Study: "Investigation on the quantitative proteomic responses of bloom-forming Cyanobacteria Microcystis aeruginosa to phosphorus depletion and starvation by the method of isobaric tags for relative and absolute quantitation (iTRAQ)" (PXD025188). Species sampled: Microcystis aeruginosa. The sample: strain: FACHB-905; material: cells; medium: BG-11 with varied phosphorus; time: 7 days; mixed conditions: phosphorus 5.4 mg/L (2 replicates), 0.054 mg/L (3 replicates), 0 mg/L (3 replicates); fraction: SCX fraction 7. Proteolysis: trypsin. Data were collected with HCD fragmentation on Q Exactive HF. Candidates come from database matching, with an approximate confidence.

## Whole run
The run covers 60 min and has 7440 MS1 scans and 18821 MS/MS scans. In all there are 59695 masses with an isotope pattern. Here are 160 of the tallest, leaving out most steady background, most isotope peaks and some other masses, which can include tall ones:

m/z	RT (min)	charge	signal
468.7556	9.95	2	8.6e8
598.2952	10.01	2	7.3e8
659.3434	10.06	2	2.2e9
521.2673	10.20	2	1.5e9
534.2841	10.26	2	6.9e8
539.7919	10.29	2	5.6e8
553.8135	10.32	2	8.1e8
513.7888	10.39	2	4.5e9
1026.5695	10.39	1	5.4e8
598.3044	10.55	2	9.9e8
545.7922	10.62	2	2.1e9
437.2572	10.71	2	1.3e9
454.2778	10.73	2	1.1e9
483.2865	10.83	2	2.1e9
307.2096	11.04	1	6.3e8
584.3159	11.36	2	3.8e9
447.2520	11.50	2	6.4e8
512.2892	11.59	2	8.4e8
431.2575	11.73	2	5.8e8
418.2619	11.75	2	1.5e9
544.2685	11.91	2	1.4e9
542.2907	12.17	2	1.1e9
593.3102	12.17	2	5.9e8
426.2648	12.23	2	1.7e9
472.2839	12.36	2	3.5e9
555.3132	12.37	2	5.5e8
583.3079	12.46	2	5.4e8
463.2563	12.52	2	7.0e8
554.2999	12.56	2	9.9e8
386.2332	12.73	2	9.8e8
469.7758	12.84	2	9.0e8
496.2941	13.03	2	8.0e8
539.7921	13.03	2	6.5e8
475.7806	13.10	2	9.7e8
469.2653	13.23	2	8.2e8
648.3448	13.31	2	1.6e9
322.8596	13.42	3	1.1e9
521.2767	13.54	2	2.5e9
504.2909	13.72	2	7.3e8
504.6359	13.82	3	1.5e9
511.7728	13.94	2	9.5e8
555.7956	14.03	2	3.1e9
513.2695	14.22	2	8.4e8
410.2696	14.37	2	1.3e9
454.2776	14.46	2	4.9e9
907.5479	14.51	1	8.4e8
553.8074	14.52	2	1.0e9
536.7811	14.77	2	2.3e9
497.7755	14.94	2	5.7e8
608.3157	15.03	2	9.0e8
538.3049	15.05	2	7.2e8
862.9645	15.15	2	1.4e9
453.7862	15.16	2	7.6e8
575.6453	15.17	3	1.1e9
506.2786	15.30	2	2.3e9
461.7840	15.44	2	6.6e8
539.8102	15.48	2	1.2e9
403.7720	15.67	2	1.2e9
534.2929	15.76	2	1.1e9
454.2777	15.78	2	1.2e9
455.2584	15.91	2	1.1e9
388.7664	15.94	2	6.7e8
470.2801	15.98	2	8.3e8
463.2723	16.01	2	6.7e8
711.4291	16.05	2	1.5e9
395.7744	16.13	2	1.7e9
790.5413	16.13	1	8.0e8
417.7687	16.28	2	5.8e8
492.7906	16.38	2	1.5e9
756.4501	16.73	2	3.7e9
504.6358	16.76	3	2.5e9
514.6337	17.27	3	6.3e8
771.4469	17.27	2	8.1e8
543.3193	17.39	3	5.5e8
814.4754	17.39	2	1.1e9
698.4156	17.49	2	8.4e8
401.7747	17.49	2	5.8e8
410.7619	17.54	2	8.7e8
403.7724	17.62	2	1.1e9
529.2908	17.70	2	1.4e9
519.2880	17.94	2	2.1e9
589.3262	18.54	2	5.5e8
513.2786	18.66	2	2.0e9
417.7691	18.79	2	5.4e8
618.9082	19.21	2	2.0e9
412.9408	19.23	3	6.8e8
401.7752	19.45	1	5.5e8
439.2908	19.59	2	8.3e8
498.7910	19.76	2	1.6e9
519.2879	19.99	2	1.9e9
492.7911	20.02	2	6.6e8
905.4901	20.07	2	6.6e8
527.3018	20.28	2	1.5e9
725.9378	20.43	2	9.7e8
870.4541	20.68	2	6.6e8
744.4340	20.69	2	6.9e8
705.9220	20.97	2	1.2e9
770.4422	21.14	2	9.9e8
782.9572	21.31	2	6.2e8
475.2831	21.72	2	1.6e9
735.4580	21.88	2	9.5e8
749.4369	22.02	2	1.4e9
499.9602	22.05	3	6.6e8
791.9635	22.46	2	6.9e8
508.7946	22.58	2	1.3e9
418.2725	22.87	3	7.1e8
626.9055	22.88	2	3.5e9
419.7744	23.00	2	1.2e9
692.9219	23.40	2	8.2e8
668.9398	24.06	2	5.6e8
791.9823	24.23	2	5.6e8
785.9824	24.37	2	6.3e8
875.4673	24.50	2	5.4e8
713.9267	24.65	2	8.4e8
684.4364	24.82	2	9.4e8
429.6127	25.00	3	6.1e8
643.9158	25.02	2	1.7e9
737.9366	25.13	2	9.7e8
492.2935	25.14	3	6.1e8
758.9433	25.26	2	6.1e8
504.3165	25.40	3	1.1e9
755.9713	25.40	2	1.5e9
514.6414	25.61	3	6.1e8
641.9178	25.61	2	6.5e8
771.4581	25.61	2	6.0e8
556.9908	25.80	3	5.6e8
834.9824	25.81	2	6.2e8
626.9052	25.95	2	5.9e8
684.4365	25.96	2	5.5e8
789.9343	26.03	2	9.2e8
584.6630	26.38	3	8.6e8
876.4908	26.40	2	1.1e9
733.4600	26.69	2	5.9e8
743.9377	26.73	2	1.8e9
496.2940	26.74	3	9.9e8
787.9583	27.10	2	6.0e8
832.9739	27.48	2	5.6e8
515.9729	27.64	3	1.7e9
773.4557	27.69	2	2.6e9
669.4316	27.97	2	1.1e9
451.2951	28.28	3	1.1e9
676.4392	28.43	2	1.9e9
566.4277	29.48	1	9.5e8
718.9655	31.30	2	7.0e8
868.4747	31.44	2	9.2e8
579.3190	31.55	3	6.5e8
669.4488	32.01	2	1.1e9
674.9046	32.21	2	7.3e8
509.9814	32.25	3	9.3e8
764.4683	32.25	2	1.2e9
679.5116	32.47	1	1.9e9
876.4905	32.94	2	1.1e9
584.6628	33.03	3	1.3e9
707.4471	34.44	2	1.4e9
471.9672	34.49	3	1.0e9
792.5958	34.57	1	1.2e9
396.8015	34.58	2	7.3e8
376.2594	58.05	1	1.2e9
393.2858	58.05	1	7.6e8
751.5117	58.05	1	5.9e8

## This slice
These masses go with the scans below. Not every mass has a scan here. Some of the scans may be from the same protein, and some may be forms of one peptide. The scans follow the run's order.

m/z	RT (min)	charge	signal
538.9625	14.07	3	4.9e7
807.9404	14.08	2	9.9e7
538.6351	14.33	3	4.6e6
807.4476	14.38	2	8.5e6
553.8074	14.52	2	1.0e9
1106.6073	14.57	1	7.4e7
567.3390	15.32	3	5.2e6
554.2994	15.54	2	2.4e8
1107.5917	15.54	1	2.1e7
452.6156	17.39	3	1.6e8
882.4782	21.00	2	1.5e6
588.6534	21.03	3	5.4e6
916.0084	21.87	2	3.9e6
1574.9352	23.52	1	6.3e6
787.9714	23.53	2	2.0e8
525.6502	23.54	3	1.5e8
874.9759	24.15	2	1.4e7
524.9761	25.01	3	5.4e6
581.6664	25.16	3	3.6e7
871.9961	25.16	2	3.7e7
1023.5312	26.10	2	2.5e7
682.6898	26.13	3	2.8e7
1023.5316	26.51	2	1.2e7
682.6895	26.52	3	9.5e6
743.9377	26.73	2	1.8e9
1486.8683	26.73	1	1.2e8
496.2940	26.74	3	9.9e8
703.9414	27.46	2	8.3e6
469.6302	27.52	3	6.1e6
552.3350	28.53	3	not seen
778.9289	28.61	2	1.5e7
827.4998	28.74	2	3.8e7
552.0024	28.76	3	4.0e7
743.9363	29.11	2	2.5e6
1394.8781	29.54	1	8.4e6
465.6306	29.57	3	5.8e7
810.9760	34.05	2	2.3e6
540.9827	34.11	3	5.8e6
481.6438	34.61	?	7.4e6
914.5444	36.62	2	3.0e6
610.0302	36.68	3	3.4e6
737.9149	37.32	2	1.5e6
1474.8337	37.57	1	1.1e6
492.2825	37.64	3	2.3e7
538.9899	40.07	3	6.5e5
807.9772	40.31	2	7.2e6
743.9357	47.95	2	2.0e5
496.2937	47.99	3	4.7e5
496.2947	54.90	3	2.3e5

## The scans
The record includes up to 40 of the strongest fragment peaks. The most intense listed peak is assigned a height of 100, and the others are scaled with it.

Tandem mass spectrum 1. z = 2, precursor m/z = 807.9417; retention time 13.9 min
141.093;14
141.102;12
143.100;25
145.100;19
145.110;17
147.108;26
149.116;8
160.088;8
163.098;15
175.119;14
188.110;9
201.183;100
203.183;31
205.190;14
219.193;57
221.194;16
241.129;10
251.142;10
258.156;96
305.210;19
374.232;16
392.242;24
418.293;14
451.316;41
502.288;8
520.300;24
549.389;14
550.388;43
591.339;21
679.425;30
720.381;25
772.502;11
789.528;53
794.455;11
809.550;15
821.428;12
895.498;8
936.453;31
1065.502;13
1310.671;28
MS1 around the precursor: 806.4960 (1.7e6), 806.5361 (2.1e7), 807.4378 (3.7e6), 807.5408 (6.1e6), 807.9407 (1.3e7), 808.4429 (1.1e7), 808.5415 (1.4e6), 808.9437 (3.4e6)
Shortlist:
- (itraq8)-SQAETN(deam)EVK(itraq8) - 99%
Protein: Ribulose bisphosphate carboxylase large chain (cbbL, B0JVL8)
Explained peaks: 305.210 = intact tag, 392.242 = b1, 451.316 = y1, 502.288 = b2-H2O, 520.300 = b2, 550.388 = y2, 591.339 = b3, 679.425 = y3, 720.381 = b4, 794.455 = y4, 821.428 = b5, 895.498 = y5, 936.453 = b6, 1065.502 = b7

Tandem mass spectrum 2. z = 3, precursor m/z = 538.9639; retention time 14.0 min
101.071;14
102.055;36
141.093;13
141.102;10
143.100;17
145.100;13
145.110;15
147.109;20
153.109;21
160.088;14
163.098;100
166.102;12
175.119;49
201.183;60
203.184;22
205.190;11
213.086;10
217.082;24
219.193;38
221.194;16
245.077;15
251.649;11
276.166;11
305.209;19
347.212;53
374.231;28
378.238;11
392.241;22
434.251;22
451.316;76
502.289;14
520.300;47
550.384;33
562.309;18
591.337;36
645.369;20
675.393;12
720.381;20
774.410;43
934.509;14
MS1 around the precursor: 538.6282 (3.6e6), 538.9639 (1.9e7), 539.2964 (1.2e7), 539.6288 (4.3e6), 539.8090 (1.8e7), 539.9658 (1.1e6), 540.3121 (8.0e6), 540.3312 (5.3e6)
Same neutral mass as scan 1, at another charge and at about the same time. Recurring here: that scan's b1, b2, b3, b4, y1 and y2.
Shortlist:
- (itraq8)-SQAETN(deam)EVK(itraq8) - 85%
- (itraq8)-SQAETNEVK(itraq8) at M+1 - 10%
Deamidation and a 13C precursor both add about 1 Da.
Protein: Ribulose bisphosphate carboxylase large chain (cbbL, B0JVL8)
Explained peaks, taking the likeliest candidate: 101.071 = imm. Q, 102.055 = imm. E, 305.209 = intact tag, 392.241 = b1, 451.316 = y1, 502.289 = b2-H2O, 520.300 = b2, 550.384 = y2, 591.337 = b3, 720.381 = b4

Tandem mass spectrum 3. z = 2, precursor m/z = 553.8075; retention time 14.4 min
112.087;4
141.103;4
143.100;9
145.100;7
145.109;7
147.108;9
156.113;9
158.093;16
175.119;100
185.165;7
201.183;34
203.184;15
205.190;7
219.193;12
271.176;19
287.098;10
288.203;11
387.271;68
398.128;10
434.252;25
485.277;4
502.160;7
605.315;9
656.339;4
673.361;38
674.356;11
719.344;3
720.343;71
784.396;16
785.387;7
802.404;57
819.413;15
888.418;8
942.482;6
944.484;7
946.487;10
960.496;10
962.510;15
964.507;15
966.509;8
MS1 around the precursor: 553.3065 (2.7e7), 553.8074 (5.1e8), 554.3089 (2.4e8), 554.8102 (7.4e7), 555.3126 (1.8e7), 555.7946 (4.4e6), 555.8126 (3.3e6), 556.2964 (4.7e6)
Shortlist:
- (itraq8)-EGNDVIR - 98%
Protein: Ribulose bisphosphate carboxylase large chain (cbbL, B0JVL8)
Explained peaks: 112.087 = imm. R-NH3, 158.093 = y1-NH3, 175.119 = y1, 271.176 = y2-NH3, 287.098 = int. GND, 288.203 = y2, 387.271 = y3, 434.252 = b1, 485.277 = y4-NH3, 605.315 = b3, 656.339 = y6-NH3, 673.361 = y6, 720.343 = b4, 819.413 = b5

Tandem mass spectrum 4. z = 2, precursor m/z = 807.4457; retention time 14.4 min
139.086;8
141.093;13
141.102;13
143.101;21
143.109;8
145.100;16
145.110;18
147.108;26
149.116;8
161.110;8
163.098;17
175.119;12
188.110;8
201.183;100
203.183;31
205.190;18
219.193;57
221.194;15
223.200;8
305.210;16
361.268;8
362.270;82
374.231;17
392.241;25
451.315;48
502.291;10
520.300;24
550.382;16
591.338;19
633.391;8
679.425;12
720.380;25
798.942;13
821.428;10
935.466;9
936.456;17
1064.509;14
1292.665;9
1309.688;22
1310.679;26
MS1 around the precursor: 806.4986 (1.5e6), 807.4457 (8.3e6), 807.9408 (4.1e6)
Compared with scan 1, the neutral mass is about 0.99 Da lighter. Recurring here: that scan's b1, b2, b3, b4, b5, y1, y2 and y3. Shifted by that mass: scan 1's b6 to 935.466, b7 to 1064.509.
Shortlist:
- (itraq8)-SQAETNEVK(itraq8) - 99%
Protein: Ribulose bisphosphate carboxylase large chain (cbbL, B0JVL8)
Explained peaks: 305.210 = intact tag, 392.241 = b1, 451.315 = y1, 502.291 = b2-H2O, 520.300 = b2, 550.382 = y2, 591.338 = b3, 679.425 = y3, 720.380 = b4, 821.428 = b5, 935.466 = b6, 1064.509 = b7

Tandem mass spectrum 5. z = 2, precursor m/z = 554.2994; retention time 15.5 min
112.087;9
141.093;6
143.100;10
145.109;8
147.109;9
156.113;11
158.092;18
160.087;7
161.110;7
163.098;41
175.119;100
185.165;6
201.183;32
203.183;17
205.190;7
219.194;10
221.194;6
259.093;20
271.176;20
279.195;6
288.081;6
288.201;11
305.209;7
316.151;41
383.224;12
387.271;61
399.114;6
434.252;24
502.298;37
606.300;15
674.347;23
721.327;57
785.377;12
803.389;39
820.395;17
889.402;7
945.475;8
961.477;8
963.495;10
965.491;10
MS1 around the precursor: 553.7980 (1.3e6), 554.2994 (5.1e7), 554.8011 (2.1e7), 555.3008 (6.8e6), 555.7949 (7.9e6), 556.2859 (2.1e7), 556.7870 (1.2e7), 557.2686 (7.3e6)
Relative to scan 3, the neutral mass is about 0.98 Da heavier. Recurring here: that scan's b1, y1, y2 and y3. Moved by the same mass: that scan's b3 to 606.300, b4 to 721.327, b5 to 820.395, y6 to 674.347.
Shortlist:
- (itraq8)-EGN(deam)DVIR - 99%
Protein: Ribulose bisphosphate carboxylase large chain (cbbL, B0JVL8)
Explained peaks: 112.087 = imm. R-NH3, 158.092 = y1-NH3, 175.119 = y1, 271.176 = y2-NH3, 288.081 = int. GN(deam)D, 288.201 = y2, 305.209 = intact tag, 387.271 = y3, 434.252 = b1, 502.298 = y4, 606.300 = b3, 674.347 = y6, 721.327 = b4, 820.395 = b5

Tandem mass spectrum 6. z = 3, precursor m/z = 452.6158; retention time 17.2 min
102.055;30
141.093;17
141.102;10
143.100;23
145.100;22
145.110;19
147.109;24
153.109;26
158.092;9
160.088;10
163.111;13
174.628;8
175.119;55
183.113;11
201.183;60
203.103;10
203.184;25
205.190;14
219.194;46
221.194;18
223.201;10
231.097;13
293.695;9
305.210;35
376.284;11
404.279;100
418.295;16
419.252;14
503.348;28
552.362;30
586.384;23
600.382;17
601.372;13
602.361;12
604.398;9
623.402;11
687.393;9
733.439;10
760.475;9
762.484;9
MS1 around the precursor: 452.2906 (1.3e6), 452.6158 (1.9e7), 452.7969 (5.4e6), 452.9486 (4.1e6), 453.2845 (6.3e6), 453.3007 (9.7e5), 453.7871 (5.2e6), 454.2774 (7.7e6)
Shortlist:
- (itraq8)-VVTEATK(itraq8) - 80%
Protein: Ketol-acid reductoisomerase (NADP(+)) (ilvC, B0JRP2), if the peptide is right
Explained peaks: 102.055 = imm. E, 305.210 = intact tag, 376.284 = a1, 404.279 = b1, 503.348 = b2, 552.362 = y2, 586.384 = b3-H2O, 604.398 = b3, 623.402 = y3, 733.439 = b4

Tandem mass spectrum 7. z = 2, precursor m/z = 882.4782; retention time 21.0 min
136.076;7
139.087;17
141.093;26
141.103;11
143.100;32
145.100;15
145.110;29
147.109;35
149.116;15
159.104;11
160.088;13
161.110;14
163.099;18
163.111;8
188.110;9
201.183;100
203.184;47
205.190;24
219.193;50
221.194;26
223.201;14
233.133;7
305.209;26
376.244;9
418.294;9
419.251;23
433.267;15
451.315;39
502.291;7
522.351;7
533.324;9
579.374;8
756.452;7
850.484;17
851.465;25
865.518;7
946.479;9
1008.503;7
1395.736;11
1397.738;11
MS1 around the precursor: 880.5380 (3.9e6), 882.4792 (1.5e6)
Shortlist:
- (itraq8)-NM(ox)NSFSAIQK(itraq8) - 90%
Protein: Aspartyl/glutamyl-tRNA(Asn/Gln) amidotransferase subunit B (gatB, B0JN51)
Explained peaks: 419.251 = b1, 451.315 = y1, 502.291 = b2-CH4SO, 579.374 = y2, 850.484 = p-CH4SO(2+), 1008.503 = b7-CH4SO

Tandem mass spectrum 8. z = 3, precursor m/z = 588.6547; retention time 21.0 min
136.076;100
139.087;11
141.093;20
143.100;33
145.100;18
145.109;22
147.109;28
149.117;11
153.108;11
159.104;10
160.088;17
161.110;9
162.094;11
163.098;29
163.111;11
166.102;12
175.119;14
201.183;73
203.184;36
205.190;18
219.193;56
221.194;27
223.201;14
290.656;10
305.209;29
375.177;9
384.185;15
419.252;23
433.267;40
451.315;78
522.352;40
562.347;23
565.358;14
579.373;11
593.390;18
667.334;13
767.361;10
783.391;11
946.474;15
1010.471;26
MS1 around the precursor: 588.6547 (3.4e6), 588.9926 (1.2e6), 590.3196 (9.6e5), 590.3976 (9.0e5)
Same neutral mass as scan 7, in a different charge state and at about the same time. Shared peaks include that scan's b1, y1 and y2.
Shortlist:
- (itraq8)-NM(ox)NSFSAIQK(itraq8) - 90%
Protein: Aspartyl/glutamyl-tRNA(Asn/Gln) amidotransferase subunit B (gatB, B0JN51)
Explained peaks: 419.252 = b1, 451.315 = y1, 562.347 = y2-NH3, 579.373 = y2, 767.361 = b4

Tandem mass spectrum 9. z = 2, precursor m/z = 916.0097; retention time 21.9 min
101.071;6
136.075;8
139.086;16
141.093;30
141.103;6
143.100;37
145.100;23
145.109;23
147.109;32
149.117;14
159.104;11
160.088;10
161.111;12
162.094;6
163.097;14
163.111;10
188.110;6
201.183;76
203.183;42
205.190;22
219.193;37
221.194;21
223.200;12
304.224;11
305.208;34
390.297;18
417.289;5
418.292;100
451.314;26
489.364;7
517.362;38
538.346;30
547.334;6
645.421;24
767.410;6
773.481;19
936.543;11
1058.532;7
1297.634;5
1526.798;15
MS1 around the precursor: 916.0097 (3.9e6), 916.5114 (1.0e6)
Shortlist:
- (itraq8)-LVQQYQNDSK(itraq8) - 99%
Protein: Molecular chaperone DnaJ (MAE_63110, B0JLD4)
Explained peaks: 101.071 = imm. Q, 136.075 = imm. Y, 305.208 = intact tag, 390.297 = a1, 418.292 = b1, 451.314 = y1, 489.364 = a2, 517.362 = b2, 538.346 = y2, 645.421 = b3, 767.410 = y4, 773.481 = b4, 936.543 = b5, 1058.532 = y6, 1297.634 = y8-NH3

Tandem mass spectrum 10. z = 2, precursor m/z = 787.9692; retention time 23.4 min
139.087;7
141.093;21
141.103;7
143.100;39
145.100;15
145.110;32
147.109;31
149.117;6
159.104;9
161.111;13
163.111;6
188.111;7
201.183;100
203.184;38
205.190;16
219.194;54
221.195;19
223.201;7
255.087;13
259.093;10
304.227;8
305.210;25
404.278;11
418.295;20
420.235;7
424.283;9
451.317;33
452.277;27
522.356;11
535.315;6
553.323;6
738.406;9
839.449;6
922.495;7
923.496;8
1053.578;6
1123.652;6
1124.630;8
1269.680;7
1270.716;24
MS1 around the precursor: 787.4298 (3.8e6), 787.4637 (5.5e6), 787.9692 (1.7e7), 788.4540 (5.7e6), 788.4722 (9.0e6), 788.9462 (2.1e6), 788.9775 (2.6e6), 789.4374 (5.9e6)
Shortlist:
- (itraq8)-FTANTTLAK(itraq8) - 99%
Protein: Ribulose bisphosphate carboxylase large chain (cbbL, B0JVL8)
Explained peaks: 305.210 = intact tag, 424.283 = a1, 451.317 = y1, 452.277 = b1, 522.356 = y2, 535.315 = b2-H2O, 553.323 = b2, 738.406 = b4, 839.449 = b5, 922.495 = b6-H2O, 923.496 = b6-H2O+i, 1053.578 = b7, 1123.652 = y8, 1124.630 = b8

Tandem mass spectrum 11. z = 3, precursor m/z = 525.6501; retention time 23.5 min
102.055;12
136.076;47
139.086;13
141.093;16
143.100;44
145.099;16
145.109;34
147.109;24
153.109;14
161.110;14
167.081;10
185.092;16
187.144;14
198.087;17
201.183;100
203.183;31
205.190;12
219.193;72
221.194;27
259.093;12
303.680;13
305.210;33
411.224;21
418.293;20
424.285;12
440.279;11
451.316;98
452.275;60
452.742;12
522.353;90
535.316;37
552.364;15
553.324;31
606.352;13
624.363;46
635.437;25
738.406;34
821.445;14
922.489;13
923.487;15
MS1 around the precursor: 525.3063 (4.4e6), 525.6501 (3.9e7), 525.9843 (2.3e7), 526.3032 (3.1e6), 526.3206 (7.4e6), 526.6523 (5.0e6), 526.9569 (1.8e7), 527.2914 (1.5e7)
Same neutral mass as scan 10, at another charge and at about the same time. Recurring here: that scan's b1, b2, b4, y1 and y2.
Shortlist:
- (itraq8)-FTANTTLAK(itraq8) - 99%
Protein: Ribulose bisphosphate carboxylase large chain (cbbL, B0JVL8)
Explained peaks: 305.210 = intact tag, 424.285 = a1, 451.316 = y1, 452.275 = b1, 522.353 = y2, 535.316 = b2-H2O, 553.324 = b2, 606.352 = b3-H2O, 624.363 = b3, 635.437 = y3, 738.406 = b4, 821.445 = b5-H2O, 922.489 = b6-H2O, 923.487 = b6-H2O+i

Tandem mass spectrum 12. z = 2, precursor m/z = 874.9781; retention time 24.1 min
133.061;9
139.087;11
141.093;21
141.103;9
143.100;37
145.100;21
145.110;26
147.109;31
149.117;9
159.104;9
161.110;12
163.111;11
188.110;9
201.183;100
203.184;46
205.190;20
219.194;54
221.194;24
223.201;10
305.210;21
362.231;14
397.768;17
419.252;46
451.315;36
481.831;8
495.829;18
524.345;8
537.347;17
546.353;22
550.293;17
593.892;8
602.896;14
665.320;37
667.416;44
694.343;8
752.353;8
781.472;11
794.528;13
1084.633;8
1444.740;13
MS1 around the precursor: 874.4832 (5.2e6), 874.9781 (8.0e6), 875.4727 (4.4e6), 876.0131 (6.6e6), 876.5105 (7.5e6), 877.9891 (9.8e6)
Compared with scan 8, this peptide measures about 15.00 Da lighter. Shared peaks include scan 8's b1 and y1. Moved by the same mass: scan 8's b4 to 752.353.
Shortlist:
- (itraq8)-NMN(deam)SFSAIQK(itraq8) - 99%
Protein: Aspartyl/glutamyl-tRNA(Asn/Gln) amidotransferase subunit B (gatB, B0JN51)
Explained peaks: 305.210 = intact tag, 419.252 = b1, 451.315 = y1, 550.293 = b2, 665.320 = b3, 752.353 = b4, 1084.633 = y7

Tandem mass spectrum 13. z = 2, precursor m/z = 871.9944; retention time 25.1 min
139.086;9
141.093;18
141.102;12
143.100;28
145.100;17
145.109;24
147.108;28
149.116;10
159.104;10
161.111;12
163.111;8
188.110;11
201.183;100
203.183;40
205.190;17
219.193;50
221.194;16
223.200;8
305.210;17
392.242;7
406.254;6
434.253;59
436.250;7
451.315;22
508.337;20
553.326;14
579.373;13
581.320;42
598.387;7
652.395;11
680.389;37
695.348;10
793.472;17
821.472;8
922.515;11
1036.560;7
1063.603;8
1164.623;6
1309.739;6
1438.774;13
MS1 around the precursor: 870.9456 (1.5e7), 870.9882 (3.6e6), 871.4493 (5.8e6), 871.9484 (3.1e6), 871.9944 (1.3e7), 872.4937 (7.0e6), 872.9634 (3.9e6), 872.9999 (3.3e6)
Shortlist:
- (itraq8)-EFVLENQAGK(itraq8) - 99%
Protein: Ketol-acid reductoisomerase (NADP(+)) (ilvC, B0JRP2)
Explained peaks: 305.210 = intact tag, 406.254 = a1, 434.253 = b1, 451.315 = y1, 508.337 = y2, 553.326 = a2, 579.373 = y3, 581.320 = b2, 652.395 = a3, 680.389 = b3, 793.472 = b4, 821.472 = y5, 922.515 = b5, 1036.560 = b6, 1063.603 = y7, 1164.623 = b7, 1309.739 = y9

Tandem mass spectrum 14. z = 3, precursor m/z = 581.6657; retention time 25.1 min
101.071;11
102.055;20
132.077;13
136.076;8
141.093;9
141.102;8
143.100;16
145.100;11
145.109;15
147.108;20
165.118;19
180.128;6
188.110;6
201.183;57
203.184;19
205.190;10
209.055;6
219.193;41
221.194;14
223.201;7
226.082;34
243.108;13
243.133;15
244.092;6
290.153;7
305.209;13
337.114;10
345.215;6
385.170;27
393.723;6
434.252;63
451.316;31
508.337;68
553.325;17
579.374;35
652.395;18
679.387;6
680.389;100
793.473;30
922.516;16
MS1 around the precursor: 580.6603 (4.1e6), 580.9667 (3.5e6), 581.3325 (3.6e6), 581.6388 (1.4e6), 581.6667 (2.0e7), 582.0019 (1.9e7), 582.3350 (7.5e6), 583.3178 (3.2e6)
The same neutral mass as scan 13, at another charge and at about the same time. The peaks in common include scan 13's b1, b3, b4, b5, y1, y2 and y3.
Shortlist:
- (itraq8)-EFVLENQAGK(itraq8) - 99%
Protein: Ketol-acid reductoisomerase (NADP(+)) (ilvC, B0JRP2)
Explained peaks: 101.071 = imm. Q, 102.055 = imm. E, 226.082 = int. EN-H2O, 243.108 = int. NQ, 243.133 = int. LE, 244.092 = int. EN, 305.209 = intact tag, 434.252 = b1, 451.316 = y1, 508.337 = y2, 553.325 = a2, 579.374 = y3, 652.395 = a3, 680.389 = b3, 793.473 = b4, 922.516 = b5

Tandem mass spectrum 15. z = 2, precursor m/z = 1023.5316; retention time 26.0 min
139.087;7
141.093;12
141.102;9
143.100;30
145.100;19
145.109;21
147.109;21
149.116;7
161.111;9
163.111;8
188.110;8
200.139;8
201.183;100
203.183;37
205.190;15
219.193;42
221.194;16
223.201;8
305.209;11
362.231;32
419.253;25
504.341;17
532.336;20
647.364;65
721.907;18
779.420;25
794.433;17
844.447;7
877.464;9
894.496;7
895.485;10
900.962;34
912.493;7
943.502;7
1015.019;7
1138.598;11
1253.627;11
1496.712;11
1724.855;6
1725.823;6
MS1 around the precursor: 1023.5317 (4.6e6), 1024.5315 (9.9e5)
Shortlist:
- (itraq8)-GGLDFTK(itraq8)DDENIN - 99%
Protein: Ribulose bisphosphate carboxylase large chain (cbbL, B0JVL8)
Explained peaks: 305.209 = intact tag, 362.231 = b1, 419.253 = b2, 504.341 = a3, 532.336 = b3, 647.364 = b4, 721.907 = b8(2+), 779.420 = b9(2+), 794.433 = b5, 877.464 = b6-H2O, 895.485 = b6, 900.962 = b11(2+), 1015.019 = p-NH3(2+), 1496.712 = y10-H2O

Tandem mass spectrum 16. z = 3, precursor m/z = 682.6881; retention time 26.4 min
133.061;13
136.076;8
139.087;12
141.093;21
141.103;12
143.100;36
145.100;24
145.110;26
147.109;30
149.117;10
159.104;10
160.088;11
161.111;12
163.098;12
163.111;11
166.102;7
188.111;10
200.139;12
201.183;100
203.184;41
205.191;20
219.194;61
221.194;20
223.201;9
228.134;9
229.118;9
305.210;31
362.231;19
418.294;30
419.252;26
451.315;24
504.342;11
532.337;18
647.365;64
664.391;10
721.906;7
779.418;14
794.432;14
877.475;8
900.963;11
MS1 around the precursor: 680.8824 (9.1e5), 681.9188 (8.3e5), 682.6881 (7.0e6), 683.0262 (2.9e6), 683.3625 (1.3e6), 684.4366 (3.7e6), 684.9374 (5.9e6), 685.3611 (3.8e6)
The same neutral mass as scan 15, at another charge and at about the same time. Shared peaks include scan 15's b1, b2, b3, b4, b5, b8(2+), b9(2+) and b11(2+).
Shortlist:
- (itraq8)-GGLDFTK(itraq8)DDENIN - 99%
Protein: Ribulose bisphosphate carboxylase large chain (cbbL, B0JVL8)
Explained peaks: 133.061 = y1, 228.134 = y2-H2O, 229.118 = y2-NH3, 305.210 = intact tag, 362.231 = b1, 419.252 = b2, 504.342 = a3, 532.337 = b3, 647.365 = b4, 664.391 = b7(2+), 721.906 = b8(2+), 779.418 = b9(2+), 794.432 = b5, 877.475 = b6-H2O, 900.963 = b11(2+)

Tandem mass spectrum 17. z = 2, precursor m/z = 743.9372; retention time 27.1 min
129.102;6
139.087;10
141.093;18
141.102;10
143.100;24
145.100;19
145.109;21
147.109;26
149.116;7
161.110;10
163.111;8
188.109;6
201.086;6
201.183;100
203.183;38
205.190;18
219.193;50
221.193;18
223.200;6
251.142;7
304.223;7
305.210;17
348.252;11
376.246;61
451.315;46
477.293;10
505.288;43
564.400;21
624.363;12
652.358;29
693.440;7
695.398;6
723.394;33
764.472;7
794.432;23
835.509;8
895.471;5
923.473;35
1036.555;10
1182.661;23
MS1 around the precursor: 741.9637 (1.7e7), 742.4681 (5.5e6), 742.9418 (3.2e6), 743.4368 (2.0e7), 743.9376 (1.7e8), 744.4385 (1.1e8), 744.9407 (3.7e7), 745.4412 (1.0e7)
Shortlist:
- (itraq8)-AEFAAEIK(itraq8) - 99%
Protein: Ribulose bisphosphate carboxylase large chain (cbbL, B0JVL8)
Explained peaks: 201.086 = int. AE, 305.210 = intact tag, 348.252 = a1, 376.246 = b1, 451.315 = y1, 477.293 = a2, 505.288 = b2, 564.400 = y2, 624.363 = a3, 652.358 = b3, 693.440 = y3, 695.398 = a4, 723.394 = b4, 764.472 = y4, 794.432 = b5, 835.509 = y5, 895.471 = a6, 923.473 = b6, 1036.555 = b7

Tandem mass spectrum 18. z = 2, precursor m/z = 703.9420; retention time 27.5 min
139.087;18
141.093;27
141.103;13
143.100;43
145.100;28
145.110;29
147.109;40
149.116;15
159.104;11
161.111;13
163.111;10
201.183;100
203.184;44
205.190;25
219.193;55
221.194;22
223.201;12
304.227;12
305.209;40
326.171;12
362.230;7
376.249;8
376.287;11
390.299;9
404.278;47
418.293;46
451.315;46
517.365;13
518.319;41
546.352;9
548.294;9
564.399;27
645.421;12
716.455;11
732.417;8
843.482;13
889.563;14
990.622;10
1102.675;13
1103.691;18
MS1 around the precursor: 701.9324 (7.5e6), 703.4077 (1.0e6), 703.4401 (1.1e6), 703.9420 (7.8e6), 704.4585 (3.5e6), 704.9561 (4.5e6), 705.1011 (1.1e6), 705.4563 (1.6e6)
Shortlist:
- (itraq8)-VNPLDLK(itraq8) - 95%
Protein: Cysteine desulfurase (MAE_14830, B0JUB7)
Explained peaks: 305.209 = intact tag, 326.171 = int. PLD, 376.287 = a1, 404.278 = b1, 451.315 = y1, 518.319 = b2, 564.399 = y2, 843.482 = b5, 889.563 = y5

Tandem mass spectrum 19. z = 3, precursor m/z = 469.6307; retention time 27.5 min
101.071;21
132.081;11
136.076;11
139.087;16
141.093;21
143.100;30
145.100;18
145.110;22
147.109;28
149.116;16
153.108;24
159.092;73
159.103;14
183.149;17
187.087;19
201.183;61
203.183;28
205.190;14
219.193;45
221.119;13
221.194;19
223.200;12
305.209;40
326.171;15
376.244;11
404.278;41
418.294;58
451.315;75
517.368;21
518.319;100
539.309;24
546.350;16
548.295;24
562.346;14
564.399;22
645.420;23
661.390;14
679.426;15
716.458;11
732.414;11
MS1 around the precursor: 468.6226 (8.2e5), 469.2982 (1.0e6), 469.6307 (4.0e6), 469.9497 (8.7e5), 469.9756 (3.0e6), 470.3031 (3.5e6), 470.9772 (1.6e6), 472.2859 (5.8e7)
Same neutral mass as scan 18, at another charge and at about the same time. Recurring here: that scan's b1, b2, y1 and y2.
Shortlist:
- (itraq8)-VNPLDLK(itraq8) - 98%
Protein: Cysteine desulfurase (MAE_14830, B0JUB7)
Explained peaks: 305.209 = intact tag, 326.171 = int. PLD, 404.278 = b1, 451.315 = y1, 518.319 = b2, 564.399 = y2, 679.426 = y3

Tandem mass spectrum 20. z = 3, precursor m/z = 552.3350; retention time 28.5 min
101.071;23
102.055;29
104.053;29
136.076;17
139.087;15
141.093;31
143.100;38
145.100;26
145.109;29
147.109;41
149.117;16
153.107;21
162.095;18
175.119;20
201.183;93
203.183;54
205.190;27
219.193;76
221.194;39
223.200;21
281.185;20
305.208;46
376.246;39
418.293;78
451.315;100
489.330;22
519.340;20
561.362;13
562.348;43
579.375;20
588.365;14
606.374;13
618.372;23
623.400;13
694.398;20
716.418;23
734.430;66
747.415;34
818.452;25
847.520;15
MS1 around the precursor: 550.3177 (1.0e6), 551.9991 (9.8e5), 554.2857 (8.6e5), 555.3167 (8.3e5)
Shortlist:
- (itraq8)-LTSQILDQK(itraq8) at M+1 - 99%
Protein: Aspartyl/glutamyl-tRNA(Asn/Gln) amidotransferase subunit B (gatB, B0JN51)
Explained peaks: 101.071 = imm. Q, 305.208 = intact tag, 418.293 = b1, 451.315 = y1, 519.340 = b2, 561.362 = y2-H2O, 562.348 = y2-NH3, 579.375 = y2, 588.365 = b3-H2O, 606.374 = b3, 694.398 = y3, 716.418 = b4-H2O, 734.430 = b4, 847.520 = b5

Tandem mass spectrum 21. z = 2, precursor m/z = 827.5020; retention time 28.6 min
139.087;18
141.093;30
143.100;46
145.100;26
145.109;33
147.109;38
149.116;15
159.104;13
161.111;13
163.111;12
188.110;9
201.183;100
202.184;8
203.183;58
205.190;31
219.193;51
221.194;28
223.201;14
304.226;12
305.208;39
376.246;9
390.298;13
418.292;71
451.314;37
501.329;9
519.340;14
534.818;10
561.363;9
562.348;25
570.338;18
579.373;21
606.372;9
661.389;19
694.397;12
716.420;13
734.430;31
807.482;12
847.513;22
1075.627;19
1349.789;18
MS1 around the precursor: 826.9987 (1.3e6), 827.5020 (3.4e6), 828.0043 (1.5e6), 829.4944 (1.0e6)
Shortlist:
- (itraq8)-LTSQILDQK(itraq8) - 99%
Protein: Aspartyl/glutamyl-tRNA(Asn/Gln) amidotransferase subunit B (gatB, B0JN51)
Explained peaks: 305.208 = intact tag, 390.298 = a1, 418.292 = b1, 451.314 = y1, 501.329 = b2-H2O, 519.340 = b2, 561.363 = y2-H2O, 562.348 = y2-NH3, 579.373 = y2, 606.372 = b3, 694.397 = y3, 716.420 = b4-H2O, 734.430 = b4, 807.482 = y4, 847.513 = b5, 1075.627 = b7

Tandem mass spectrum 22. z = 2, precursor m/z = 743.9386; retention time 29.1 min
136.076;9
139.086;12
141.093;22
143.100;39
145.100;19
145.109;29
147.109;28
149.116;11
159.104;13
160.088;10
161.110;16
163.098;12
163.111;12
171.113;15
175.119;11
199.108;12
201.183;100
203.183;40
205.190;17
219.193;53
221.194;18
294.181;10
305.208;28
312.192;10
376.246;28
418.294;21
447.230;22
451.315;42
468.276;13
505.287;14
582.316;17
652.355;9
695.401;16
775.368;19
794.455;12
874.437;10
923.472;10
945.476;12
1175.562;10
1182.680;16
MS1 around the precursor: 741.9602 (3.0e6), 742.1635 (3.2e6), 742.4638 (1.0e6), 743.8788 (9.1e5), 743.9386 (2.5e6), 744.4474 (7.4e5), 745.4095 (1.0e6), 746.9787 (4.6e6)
Same precursor as scan 17, but 2 min later. Shared peaks include that scan's b1, b2, b3, b6 and y1.
Shortlist:
- (itraq8)-AEFAAEIK(itraq8) - 90%
Protein: Ribulose bisphosphate carboxylase large chain (cbbL, B0JVL8)
Explained peaks: 305.208 = intact tag, 376.246 = b1, 451.315 = y1, 505.287 = b2, 652.355 = b3, 923.472 = b6

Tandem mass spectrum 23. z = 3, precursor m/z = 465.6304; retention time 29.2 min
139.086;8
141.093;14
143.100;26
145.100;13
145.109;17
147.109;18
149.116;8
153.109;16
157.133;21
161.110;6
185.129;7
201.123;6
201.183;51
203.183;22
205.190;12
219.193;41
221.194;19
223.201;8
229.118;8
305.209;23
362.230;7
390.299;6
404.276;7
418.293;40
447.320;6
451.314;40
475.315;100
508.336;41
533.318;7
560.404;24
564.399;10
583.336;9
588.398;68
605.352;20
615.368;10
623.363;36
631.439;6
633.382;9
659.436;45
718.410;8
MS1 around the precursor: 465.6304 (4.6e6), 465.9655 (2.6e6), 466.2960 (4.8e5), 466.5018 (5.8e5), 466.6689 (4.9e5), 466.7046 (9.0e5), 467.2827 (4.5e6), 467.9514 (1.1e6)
Shortlist:
- (itraq8)-LGLAIDGK(itraq8) - 99%
Protein: Aspartyl/glutamyl-tRNA(Asn/Gln) amidotransferase subunit B (gatB, B0JN51)
Explained peaks: 157.133 = int. LA-CO, 185.129 = int. LA, 201.123 = int. ID-CO, 229.118 = int. ID, 305.209 = intact tag, 390.299 = a1, 418.293 = b1, 447.320 = a2, 451.314 = y1, 475.315 = b2, 508.336 = y2, 560.404 = a3, 588.398 = b3, 605.352 = y3-H2O, 623.363 = y3, 631.439 = a4, 659.436 = b4

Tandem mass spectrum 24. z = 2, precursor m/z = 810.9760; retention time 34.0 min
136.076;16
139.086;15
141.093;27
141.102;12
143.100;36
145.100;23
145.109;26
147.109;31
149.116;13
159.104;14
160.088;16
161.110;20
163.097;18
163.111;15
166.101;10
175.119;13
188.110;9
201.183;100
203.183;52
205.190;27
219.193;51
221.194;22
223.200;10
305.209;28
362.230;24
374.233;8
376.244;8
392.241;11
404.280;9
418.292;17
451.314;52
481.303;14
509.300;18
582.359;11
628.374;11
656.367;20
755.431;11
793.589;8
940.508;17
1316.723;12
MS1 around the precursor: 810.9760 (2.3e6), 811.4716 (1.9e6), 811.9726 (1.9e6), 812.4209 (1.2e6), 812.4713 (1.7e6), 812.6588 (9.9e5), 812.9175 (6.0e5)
Shortlist:
- (itraq8)-GFFVGQVMK(itraq8) - 90%
Protein: Aspartyl/glutamyl-tRNA(Asn/Gln) amidotransferase subunit B (gatB, B0JN51)
Explained peaks: 305.209 = intact tag, 362.230 = b1, 451.314 = y1, 481.303 = a2, 509.300 = b2, 582.359 = y2, 628.374 = a3, 656.367 = b3, 755.431 = b4, 940.508 = b6

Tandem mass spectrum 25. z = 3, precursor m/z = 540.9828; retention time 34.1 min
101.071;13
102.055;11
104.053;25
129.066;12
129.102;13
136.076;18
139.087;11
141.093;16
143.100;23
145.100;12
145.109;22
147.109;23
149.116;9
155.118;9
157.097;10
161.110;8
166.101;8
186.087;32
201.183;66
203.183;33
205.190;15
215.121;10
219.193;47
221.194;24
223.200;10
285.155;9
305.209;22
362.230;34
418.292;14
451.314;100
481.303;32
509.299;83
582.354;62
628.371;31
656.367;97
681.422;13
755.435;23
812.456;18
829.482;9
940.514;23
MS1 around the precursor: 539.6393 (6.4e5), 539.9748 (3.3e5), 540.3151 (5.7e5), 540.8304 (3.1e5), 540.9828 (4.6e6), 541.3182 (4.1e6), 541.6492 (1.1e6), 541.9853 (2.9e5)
The same neutral mass as scan 24, at another charge and at about the same time. Shared peaks include that scan's b1, b2, b3, b4, b6, y1 and y2.
Shortlist:
- (itraq8)-GFFVGQVMK(itraq8) - 99%
Protein: Aspartyl/glutamyl-tRNA(Asn/Gln) amidotransferase subunit B (gatB, B0JN51)
Explained peaks: 101.071 = imm. Q, 104.053 = imm. M, 129.102 = int. VG-CO, 157.097 = int. VG, 186.087 = int. GQ, 285.155 = int. VGQ, 305.209 = intact tag, 362.230 = b1, 451.314 = y1, 481.303 = a2, 509.299 = b2, 582.354 = y2, 628.371 = a3, 656.367 = b3, 681.422 = y3, 755.435 = b4, 812.456 = b5, 940.514 = b6

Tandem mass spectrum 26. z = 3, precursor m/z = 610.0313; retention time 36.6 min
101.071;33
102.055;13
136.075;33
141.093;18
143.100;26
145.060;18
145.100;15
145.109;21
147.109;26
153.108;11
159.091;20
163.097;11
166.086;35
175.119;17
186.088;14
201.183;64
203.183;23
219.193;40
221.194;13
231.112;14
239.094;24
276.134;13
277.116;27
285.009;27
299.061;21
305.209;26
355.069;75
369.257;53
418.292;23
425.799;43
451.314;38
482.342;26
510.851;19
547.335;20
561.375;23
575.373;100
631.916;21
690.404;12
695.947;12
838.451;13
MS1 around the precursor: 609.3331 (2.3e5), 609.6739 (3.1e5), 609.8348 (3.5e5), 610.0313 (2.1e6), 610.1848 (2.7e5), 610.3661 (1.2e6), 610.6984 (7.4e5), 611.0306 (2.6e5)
Shortlist:
- (itraq8)-K(itraq8)ILGEIQSGQF - 99%
Protein: Ketol-acid reductoisomerase (NADP(+)) (ilvC, B0JRP2)
Explained peaks: 101.071 = imm. Q, 102.055 = imm. E, 166.086 = y1, 276.134 = y2-H2O, 277.116 = y2-NH3, 305.209 = intact tag, 369.257 = b1(2+), 425.799 = b2(2+), 482.342 = b3(2+), 510.851 = b4(2+), 575.373 = b5(2+), 631.916 = b6(2+), 695.947 = b7(2+)

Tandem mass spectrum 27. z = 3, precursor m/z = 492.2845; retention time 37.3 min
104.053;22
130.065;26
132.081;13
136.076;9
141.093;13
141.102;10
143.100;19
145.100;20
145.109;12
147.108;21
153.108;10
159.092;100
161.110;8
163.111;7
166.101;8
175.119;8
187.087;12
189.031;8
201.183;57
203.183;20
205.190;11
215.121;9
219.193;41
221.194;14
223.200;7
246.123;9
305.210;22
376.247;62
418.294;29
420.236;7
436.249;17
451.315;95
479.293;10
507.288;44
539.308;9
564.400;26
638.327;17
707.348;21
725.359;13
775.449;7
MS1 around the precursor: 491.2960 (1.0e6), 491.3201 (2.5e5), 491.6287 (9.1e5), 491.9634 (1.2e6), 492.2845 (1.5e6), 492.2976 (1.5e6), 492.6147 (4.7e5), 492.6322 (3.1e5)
Shortlist:
- (itraq8)-AMMSWLK(itraq8) - 99%
Protein: Ketol-acid reductoisomerase (NADP(+)) (ilvC, B0JRP2)
Explained peaks: 104.053 = imm. M, 159.092 = imm. W, 305.210 = intact tag, 376.247 = b1, 451.315 = y1, 479.293 = a2, 507.288 = b2, 564.400 = y2, 638.327 = b3, 707.348 = b4-H2O, 725.359 = b4

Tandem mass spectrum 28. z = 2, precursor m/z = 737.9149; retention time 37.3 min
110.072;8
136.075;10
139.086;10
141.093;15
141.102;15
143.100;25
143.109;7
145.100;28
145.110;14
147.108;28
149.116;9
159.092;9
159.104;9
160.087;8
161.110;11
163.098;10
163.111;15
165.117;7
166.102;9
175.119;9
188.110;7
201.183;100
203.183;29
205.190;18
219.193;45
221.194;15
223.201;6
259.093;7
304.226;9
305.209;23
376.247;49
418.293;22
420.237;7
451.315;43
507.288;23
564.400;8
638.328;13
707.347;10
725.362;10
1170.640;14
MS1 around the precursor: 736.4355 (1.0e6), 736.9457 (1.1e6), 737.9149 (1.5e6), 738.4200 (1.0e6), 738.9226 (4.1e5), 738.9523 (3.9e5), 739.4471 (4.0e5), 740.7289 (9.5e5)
The same neutral mass as scan 27, at another charge and at about the same time. Recurring here: that scan's b1, b2, b3, b4, y1 and y2.
Shortlist:
- (itraq8)-AMMSWLK(itraq8) - 90%
Protein: Ketol-acid reductoisomerase (NADP(+)) (ilvC, B0JRP2)
Explained peaks: 159.092 = imm. W, 305.209 = intact tag, 376.247 = b1, 451.315 = y1, 507.288 = b2, 564.400 = y2, 638.328 = b3, 707.347 = b4-H2O, 725.362 = b4

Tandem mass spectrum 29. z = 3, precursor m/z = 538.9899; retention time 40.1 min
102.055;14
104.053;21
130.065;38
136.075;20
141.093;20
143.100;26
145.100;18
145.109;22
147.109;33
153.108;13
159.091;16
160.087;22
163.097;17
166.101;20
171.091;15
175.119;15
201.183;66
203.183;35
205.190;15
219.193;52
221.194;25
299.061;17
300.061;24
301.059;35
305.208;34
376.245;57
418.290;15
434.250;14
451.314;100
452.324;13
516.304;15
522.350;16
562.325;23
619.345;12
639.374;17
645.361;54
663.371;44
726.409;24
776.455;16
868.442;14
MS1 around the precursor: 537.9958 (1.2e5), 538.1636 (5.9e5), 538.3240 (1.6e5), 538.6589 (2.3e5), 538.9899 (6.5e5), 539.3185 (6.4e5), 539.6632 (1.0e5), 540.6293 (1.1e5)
Shortlist:
- (itraq8)-AWTIISGMK(itraq8) - 90%
Protein: Ribosome-binding ATPase YchF (ychF, B0JHK9)
Explained peaks: 104.053 = imm. M, 159.091 = imm. W, 305.208 = intact tag, 376.245 = b1, 451.314 = y1, 562.325 = b2, 639.374 = y3, 645.361 = b3-H2O, 663.371 = b3, 726.409 = y4, 776.455 = b4

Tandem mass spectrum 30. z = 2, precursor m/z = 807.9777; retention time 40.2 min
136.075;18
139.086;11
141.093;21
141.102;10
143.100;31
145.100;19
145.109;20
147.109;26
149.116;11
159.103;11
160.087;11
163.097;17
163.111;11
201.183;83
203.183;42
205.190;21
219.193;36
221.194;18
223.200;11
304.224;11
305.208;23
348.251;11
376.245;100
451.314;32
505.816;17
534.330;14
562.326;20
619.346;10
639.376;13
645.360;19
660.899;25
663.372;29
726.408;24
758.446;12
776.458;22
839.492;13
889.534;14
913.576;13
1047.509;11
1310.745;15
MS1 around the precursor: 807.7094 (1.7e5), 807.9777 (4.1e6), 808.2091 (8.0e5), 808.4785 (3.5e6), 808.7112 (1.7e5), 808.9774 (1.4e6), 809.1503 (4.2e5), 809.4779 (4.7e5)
Same neutral mass as scan 29, at another charge and at about the same time. Shared peaks include that scan's b1, b2, b3, b4, y1, y3 and y4.
Shortlist:
- (itraq8)-AWTIISGMK(itraq8) - 99%
Protein: Ribosome-binding ATPase YchF (ychF, B0JHK9)
Explained peaks: 305.208 = intact tag, 348.251 = a1, 376.245 = b1, 451.314 = y1, 534.330 = a2, 562.326 = b2, 639.376 = y3, 645.360 = b3-H2O, 663.372 = b3, 726.408 = y4, 758.446 = b4-H2O, 776.458 = b4, 839.492 = y5, 889.534 = b5

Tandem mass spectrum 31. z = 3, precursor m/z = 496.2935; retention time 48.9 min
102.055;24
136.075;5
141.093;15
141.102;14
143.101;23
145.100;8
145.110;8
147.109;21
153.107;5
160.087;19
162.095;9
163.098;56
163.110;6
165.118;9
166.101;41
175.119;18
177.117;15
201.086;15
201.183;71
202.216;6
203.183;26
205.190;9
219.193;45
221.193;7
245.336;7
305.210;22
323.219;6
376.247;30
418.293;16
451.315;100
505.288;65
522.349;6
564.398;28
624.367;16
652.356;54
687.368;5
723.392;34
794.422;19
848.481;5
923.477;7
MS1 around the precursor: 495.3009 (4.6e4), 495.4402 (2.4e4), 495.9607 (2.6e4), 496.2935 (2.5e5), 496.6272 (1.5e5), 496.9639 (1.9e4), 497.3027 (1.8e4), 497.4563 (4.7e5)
Same neutral mass as scan 17, at another charge, but 22 min later. Shared peaks include scan 17's b1, b2, b3, b4, b5, b6, y1 and y2.
Shortlist:
- (itraq8)-AEFAAEIK(itraq8) - 99%
Protein: Ribulose bisphosphate carboxylase large chain (cbbL, B0JVL8)
Explained peaks: 102.055 = imm. E, 305.210 = intact tag, 376.247 = b1, 451.315 = y1, 505.288 = b2, 564.398 = y2, 624.367 = a3, 652.356 = b3, 723.392 = b4, 794.422 = b5, 923.477 = b6

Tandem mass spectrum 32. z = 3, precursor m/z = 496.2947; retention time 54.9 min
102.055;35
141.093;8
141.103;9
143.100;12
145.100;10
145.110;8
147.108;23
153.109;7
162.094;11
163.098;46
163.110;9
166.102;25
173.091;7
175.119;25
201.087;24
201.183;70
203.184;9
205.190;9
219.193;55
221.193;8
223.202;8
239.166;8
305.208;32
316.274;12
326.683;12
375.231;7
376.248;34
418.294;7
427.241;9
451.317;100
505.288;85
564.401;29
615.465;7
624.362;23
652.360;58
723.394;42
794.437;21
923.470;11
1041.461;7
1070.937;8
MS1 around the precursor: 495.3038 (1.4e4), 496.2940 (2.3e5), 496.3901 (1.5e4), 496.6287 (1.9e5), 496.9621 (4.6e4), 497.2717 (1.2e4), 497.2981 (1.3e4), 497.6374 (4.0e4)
The same neutral mass as scan 22, at another charge, but 26 min later. Shared peaks include that scan's b1, b2, b3, b6 and y1.
Shortlist:
- (itraq8)-AEFAAEIK(itraq8) - 99%
Protein: Ribulose bisphosphate carboxylase large chain (cbbL, B0JVL8)
Explained peaks: 102.055 = imm. E, 173.091 = int. AE-CO, 201.087 = int. AE, 376.248 = b1, 451.317 = y1, 505.288 = b2, 564.401 = y2, 624.362 = a3, 652.360 = b3, 723.394 = b4, 794.437 = b5, 923.470 = b6

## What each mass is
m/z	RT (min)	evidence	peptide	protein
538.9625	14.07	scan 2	(itraq8)-SQAETN(deam)EVK(itraq8)	cbbL
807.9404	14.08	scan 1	(itraq8)-SQAETN(deam)EVK(itraq8)	cbbL
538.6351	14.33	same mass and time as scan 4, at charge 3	(itraq8)-SQAETNEVK(itraq8)	cbbL
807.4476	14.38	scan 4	(itraq8)-SQAETNEVK(itraq8)	cbbL
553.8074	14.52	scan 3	(itraq8)-EGNDVIR	cbbL
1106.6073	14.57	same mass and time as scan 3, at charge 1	(itraq8)-EGNDVIR	cbbL
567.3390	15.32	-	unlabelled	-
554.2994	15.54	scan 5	(itraq8)-EGN(deam)DVIR	cbbL
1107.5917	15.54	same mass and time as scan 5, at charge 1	(itraq8)-EGN(deam)DVIR	cbbL
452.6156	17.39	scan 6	(itraq8)-VVTEATK(itraq8) (uncertain)	ilvC, if the peptide is right
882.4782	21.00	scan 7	(itraq8)-NM(ox)NSFSAIQK(itraq8)	gatB
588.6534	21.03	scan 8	(itraq8)-NM(ox)NSFSAIQK(itraq8)	gatB
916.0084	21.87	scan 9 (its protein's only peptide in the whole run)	(itraq8)-LVQQYQNDSK(itraq8)	Molecular chaperone DnaJ (B0JLD4) (rests on one peptide)
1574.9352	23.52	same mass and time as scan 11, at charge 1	(itraq8)-FTANTTLAK(itraq8)	cbbL
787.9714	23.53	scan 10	(itraq8)-FTANTTLAK(itraq8)	cbbL
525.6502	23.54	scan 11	(itraq8)-FTANTTLAK(itraq8)	cbbL
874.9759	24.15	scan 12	(itraq8)-NMN(deam)SFSAIQK(itraq8)	gatB
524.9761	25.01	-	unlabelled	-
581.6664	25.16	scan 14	(itraq8)-EFVLENQAGK(itraq8)	ilvC
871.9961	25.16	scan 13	(itraq8)-EFVLENQAGK(itraq8)	ilvC
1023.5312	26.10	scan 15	(itraq8)-GGLDFTK(itraq8)DDENIN	cbbL
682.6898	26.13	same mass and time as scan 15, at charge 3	(itraq8)-GGLDFTK(itraq8)DDENIN	cbbL
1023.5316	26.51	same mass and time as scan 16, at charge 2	(itraq8)-GGLDFTK(itraq8)DDENIN	cbbL
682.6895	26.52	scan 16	(itraq8)-GGLDFTK(itraq8)DDENIN	cbbL
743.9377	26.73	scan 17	(itraq8)-AEFAAEIK(itraq8)	cbbL
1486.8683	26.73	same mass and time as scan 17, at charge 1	(itraq8)-AEFAAEIK(itraq8)	cbbL
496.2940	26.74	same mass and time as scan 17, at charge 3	(itraq8)-AEFAAEIK(itraq8)	cbbL
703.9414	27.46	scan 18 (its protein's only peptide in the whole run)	(itraq8)-VNPLDLK(itraq8)	Cysteine desulfurase (B0JUB7) (rests on one peptide)
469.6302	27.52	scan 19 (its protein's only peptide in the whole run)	(itraq8)-VNPLDLK(itraq8)	Cysteine desulfurase (B0JUB7) (rests on one peptide)
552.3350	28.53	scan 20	(itraq8)-LTSQILDQK(itraq8) at M+1	gatB
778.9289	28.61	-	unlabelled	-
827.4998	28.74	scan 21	(itraq8)-LTSQILDQK(itraq8)	gatB
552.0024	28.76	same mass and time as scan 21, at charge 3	(itraq8)-LTSQILDQK(itraq8)	gatB
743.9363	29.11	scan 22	(itraq8)-AEFAAEIK(itraq8)	cbbL
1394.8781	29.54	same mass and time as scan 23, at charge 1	(itraq8)-LGLAIDGK(itraq8)	gatB
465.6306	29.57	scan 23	(itraq8)-LGLAIDGK(itraq8)	gatB
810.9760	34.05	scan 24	(itraq8)-GFFVGQVMK(itraq8)	gatB
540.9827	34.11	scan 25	(itraq8)-GFFVGQVMK(itraq8)	gatB
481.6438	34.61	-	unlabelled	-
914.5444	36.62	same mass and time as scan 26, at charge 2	(itraq8)-K(itraq8)ILGEIQSGQF	ilvC
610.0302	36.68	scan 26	(itraq8)-K(itraq8)ILGEIQSGQF	ilvC
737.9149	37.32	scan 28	(itraq8)-AMMSWLK(itraq8)	ilvC
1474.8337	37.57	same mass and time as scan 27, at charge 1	(itraq8)-AMMSWLK(itraq8)	ilvC
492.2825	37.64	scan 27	(itraq8)-AMMSWLK(itraq8)	ilvC
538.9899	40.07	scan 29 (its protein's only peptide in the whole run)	(itraq8)-AWTIISGMK(itraq8)	ychF (rests on one peptide)
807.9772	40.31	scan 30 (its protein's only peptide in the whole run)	(itraq8)-AWTIISGMK(itraq8)	ychF (rests on one peptide)
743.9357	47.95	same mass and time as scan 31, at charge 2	(itraq8)-AEFAAEIK(itraq8)	cbbL
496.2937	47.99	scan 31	(itraq8)-AEFAAEIK(itraq8)	cbbL
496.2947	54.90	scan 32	(itraq8)-AEFAAEIK(itraq8)	cbbL

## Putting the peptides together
- Scans 1, 2, 3, 4, 5, 10, 11, 15, 16, 17, 22, 31 and 32: 5 peptides of Ribulose bisphosphate carboxylase large chain (cbbL, B0JVL8). These scans cover residues 191-203, 224-232, 250-257, 270-278 and 436-442 of its 471 residues.
- Scans 7, 8, 12, 20, 21, 23, 24 and 25: 4 peptides of Aspartyl/glutamyl-tRNA(Asn/Gln) amidotransferase subunit B (gatB, B0JN51). These scans cover residues 65-72, 229-238, 461-469 and 479-487 of its 490 residues.
- Scans 13, 14, 26, 27 and 28: 3 peptides of Ketol-acid reductoisomerase (NADP(+)) (ilvC, B0JRP2). These scans cover residues 277-287, 290-299 and 323-329 of its 330 residues. Scan 6 may belong here too.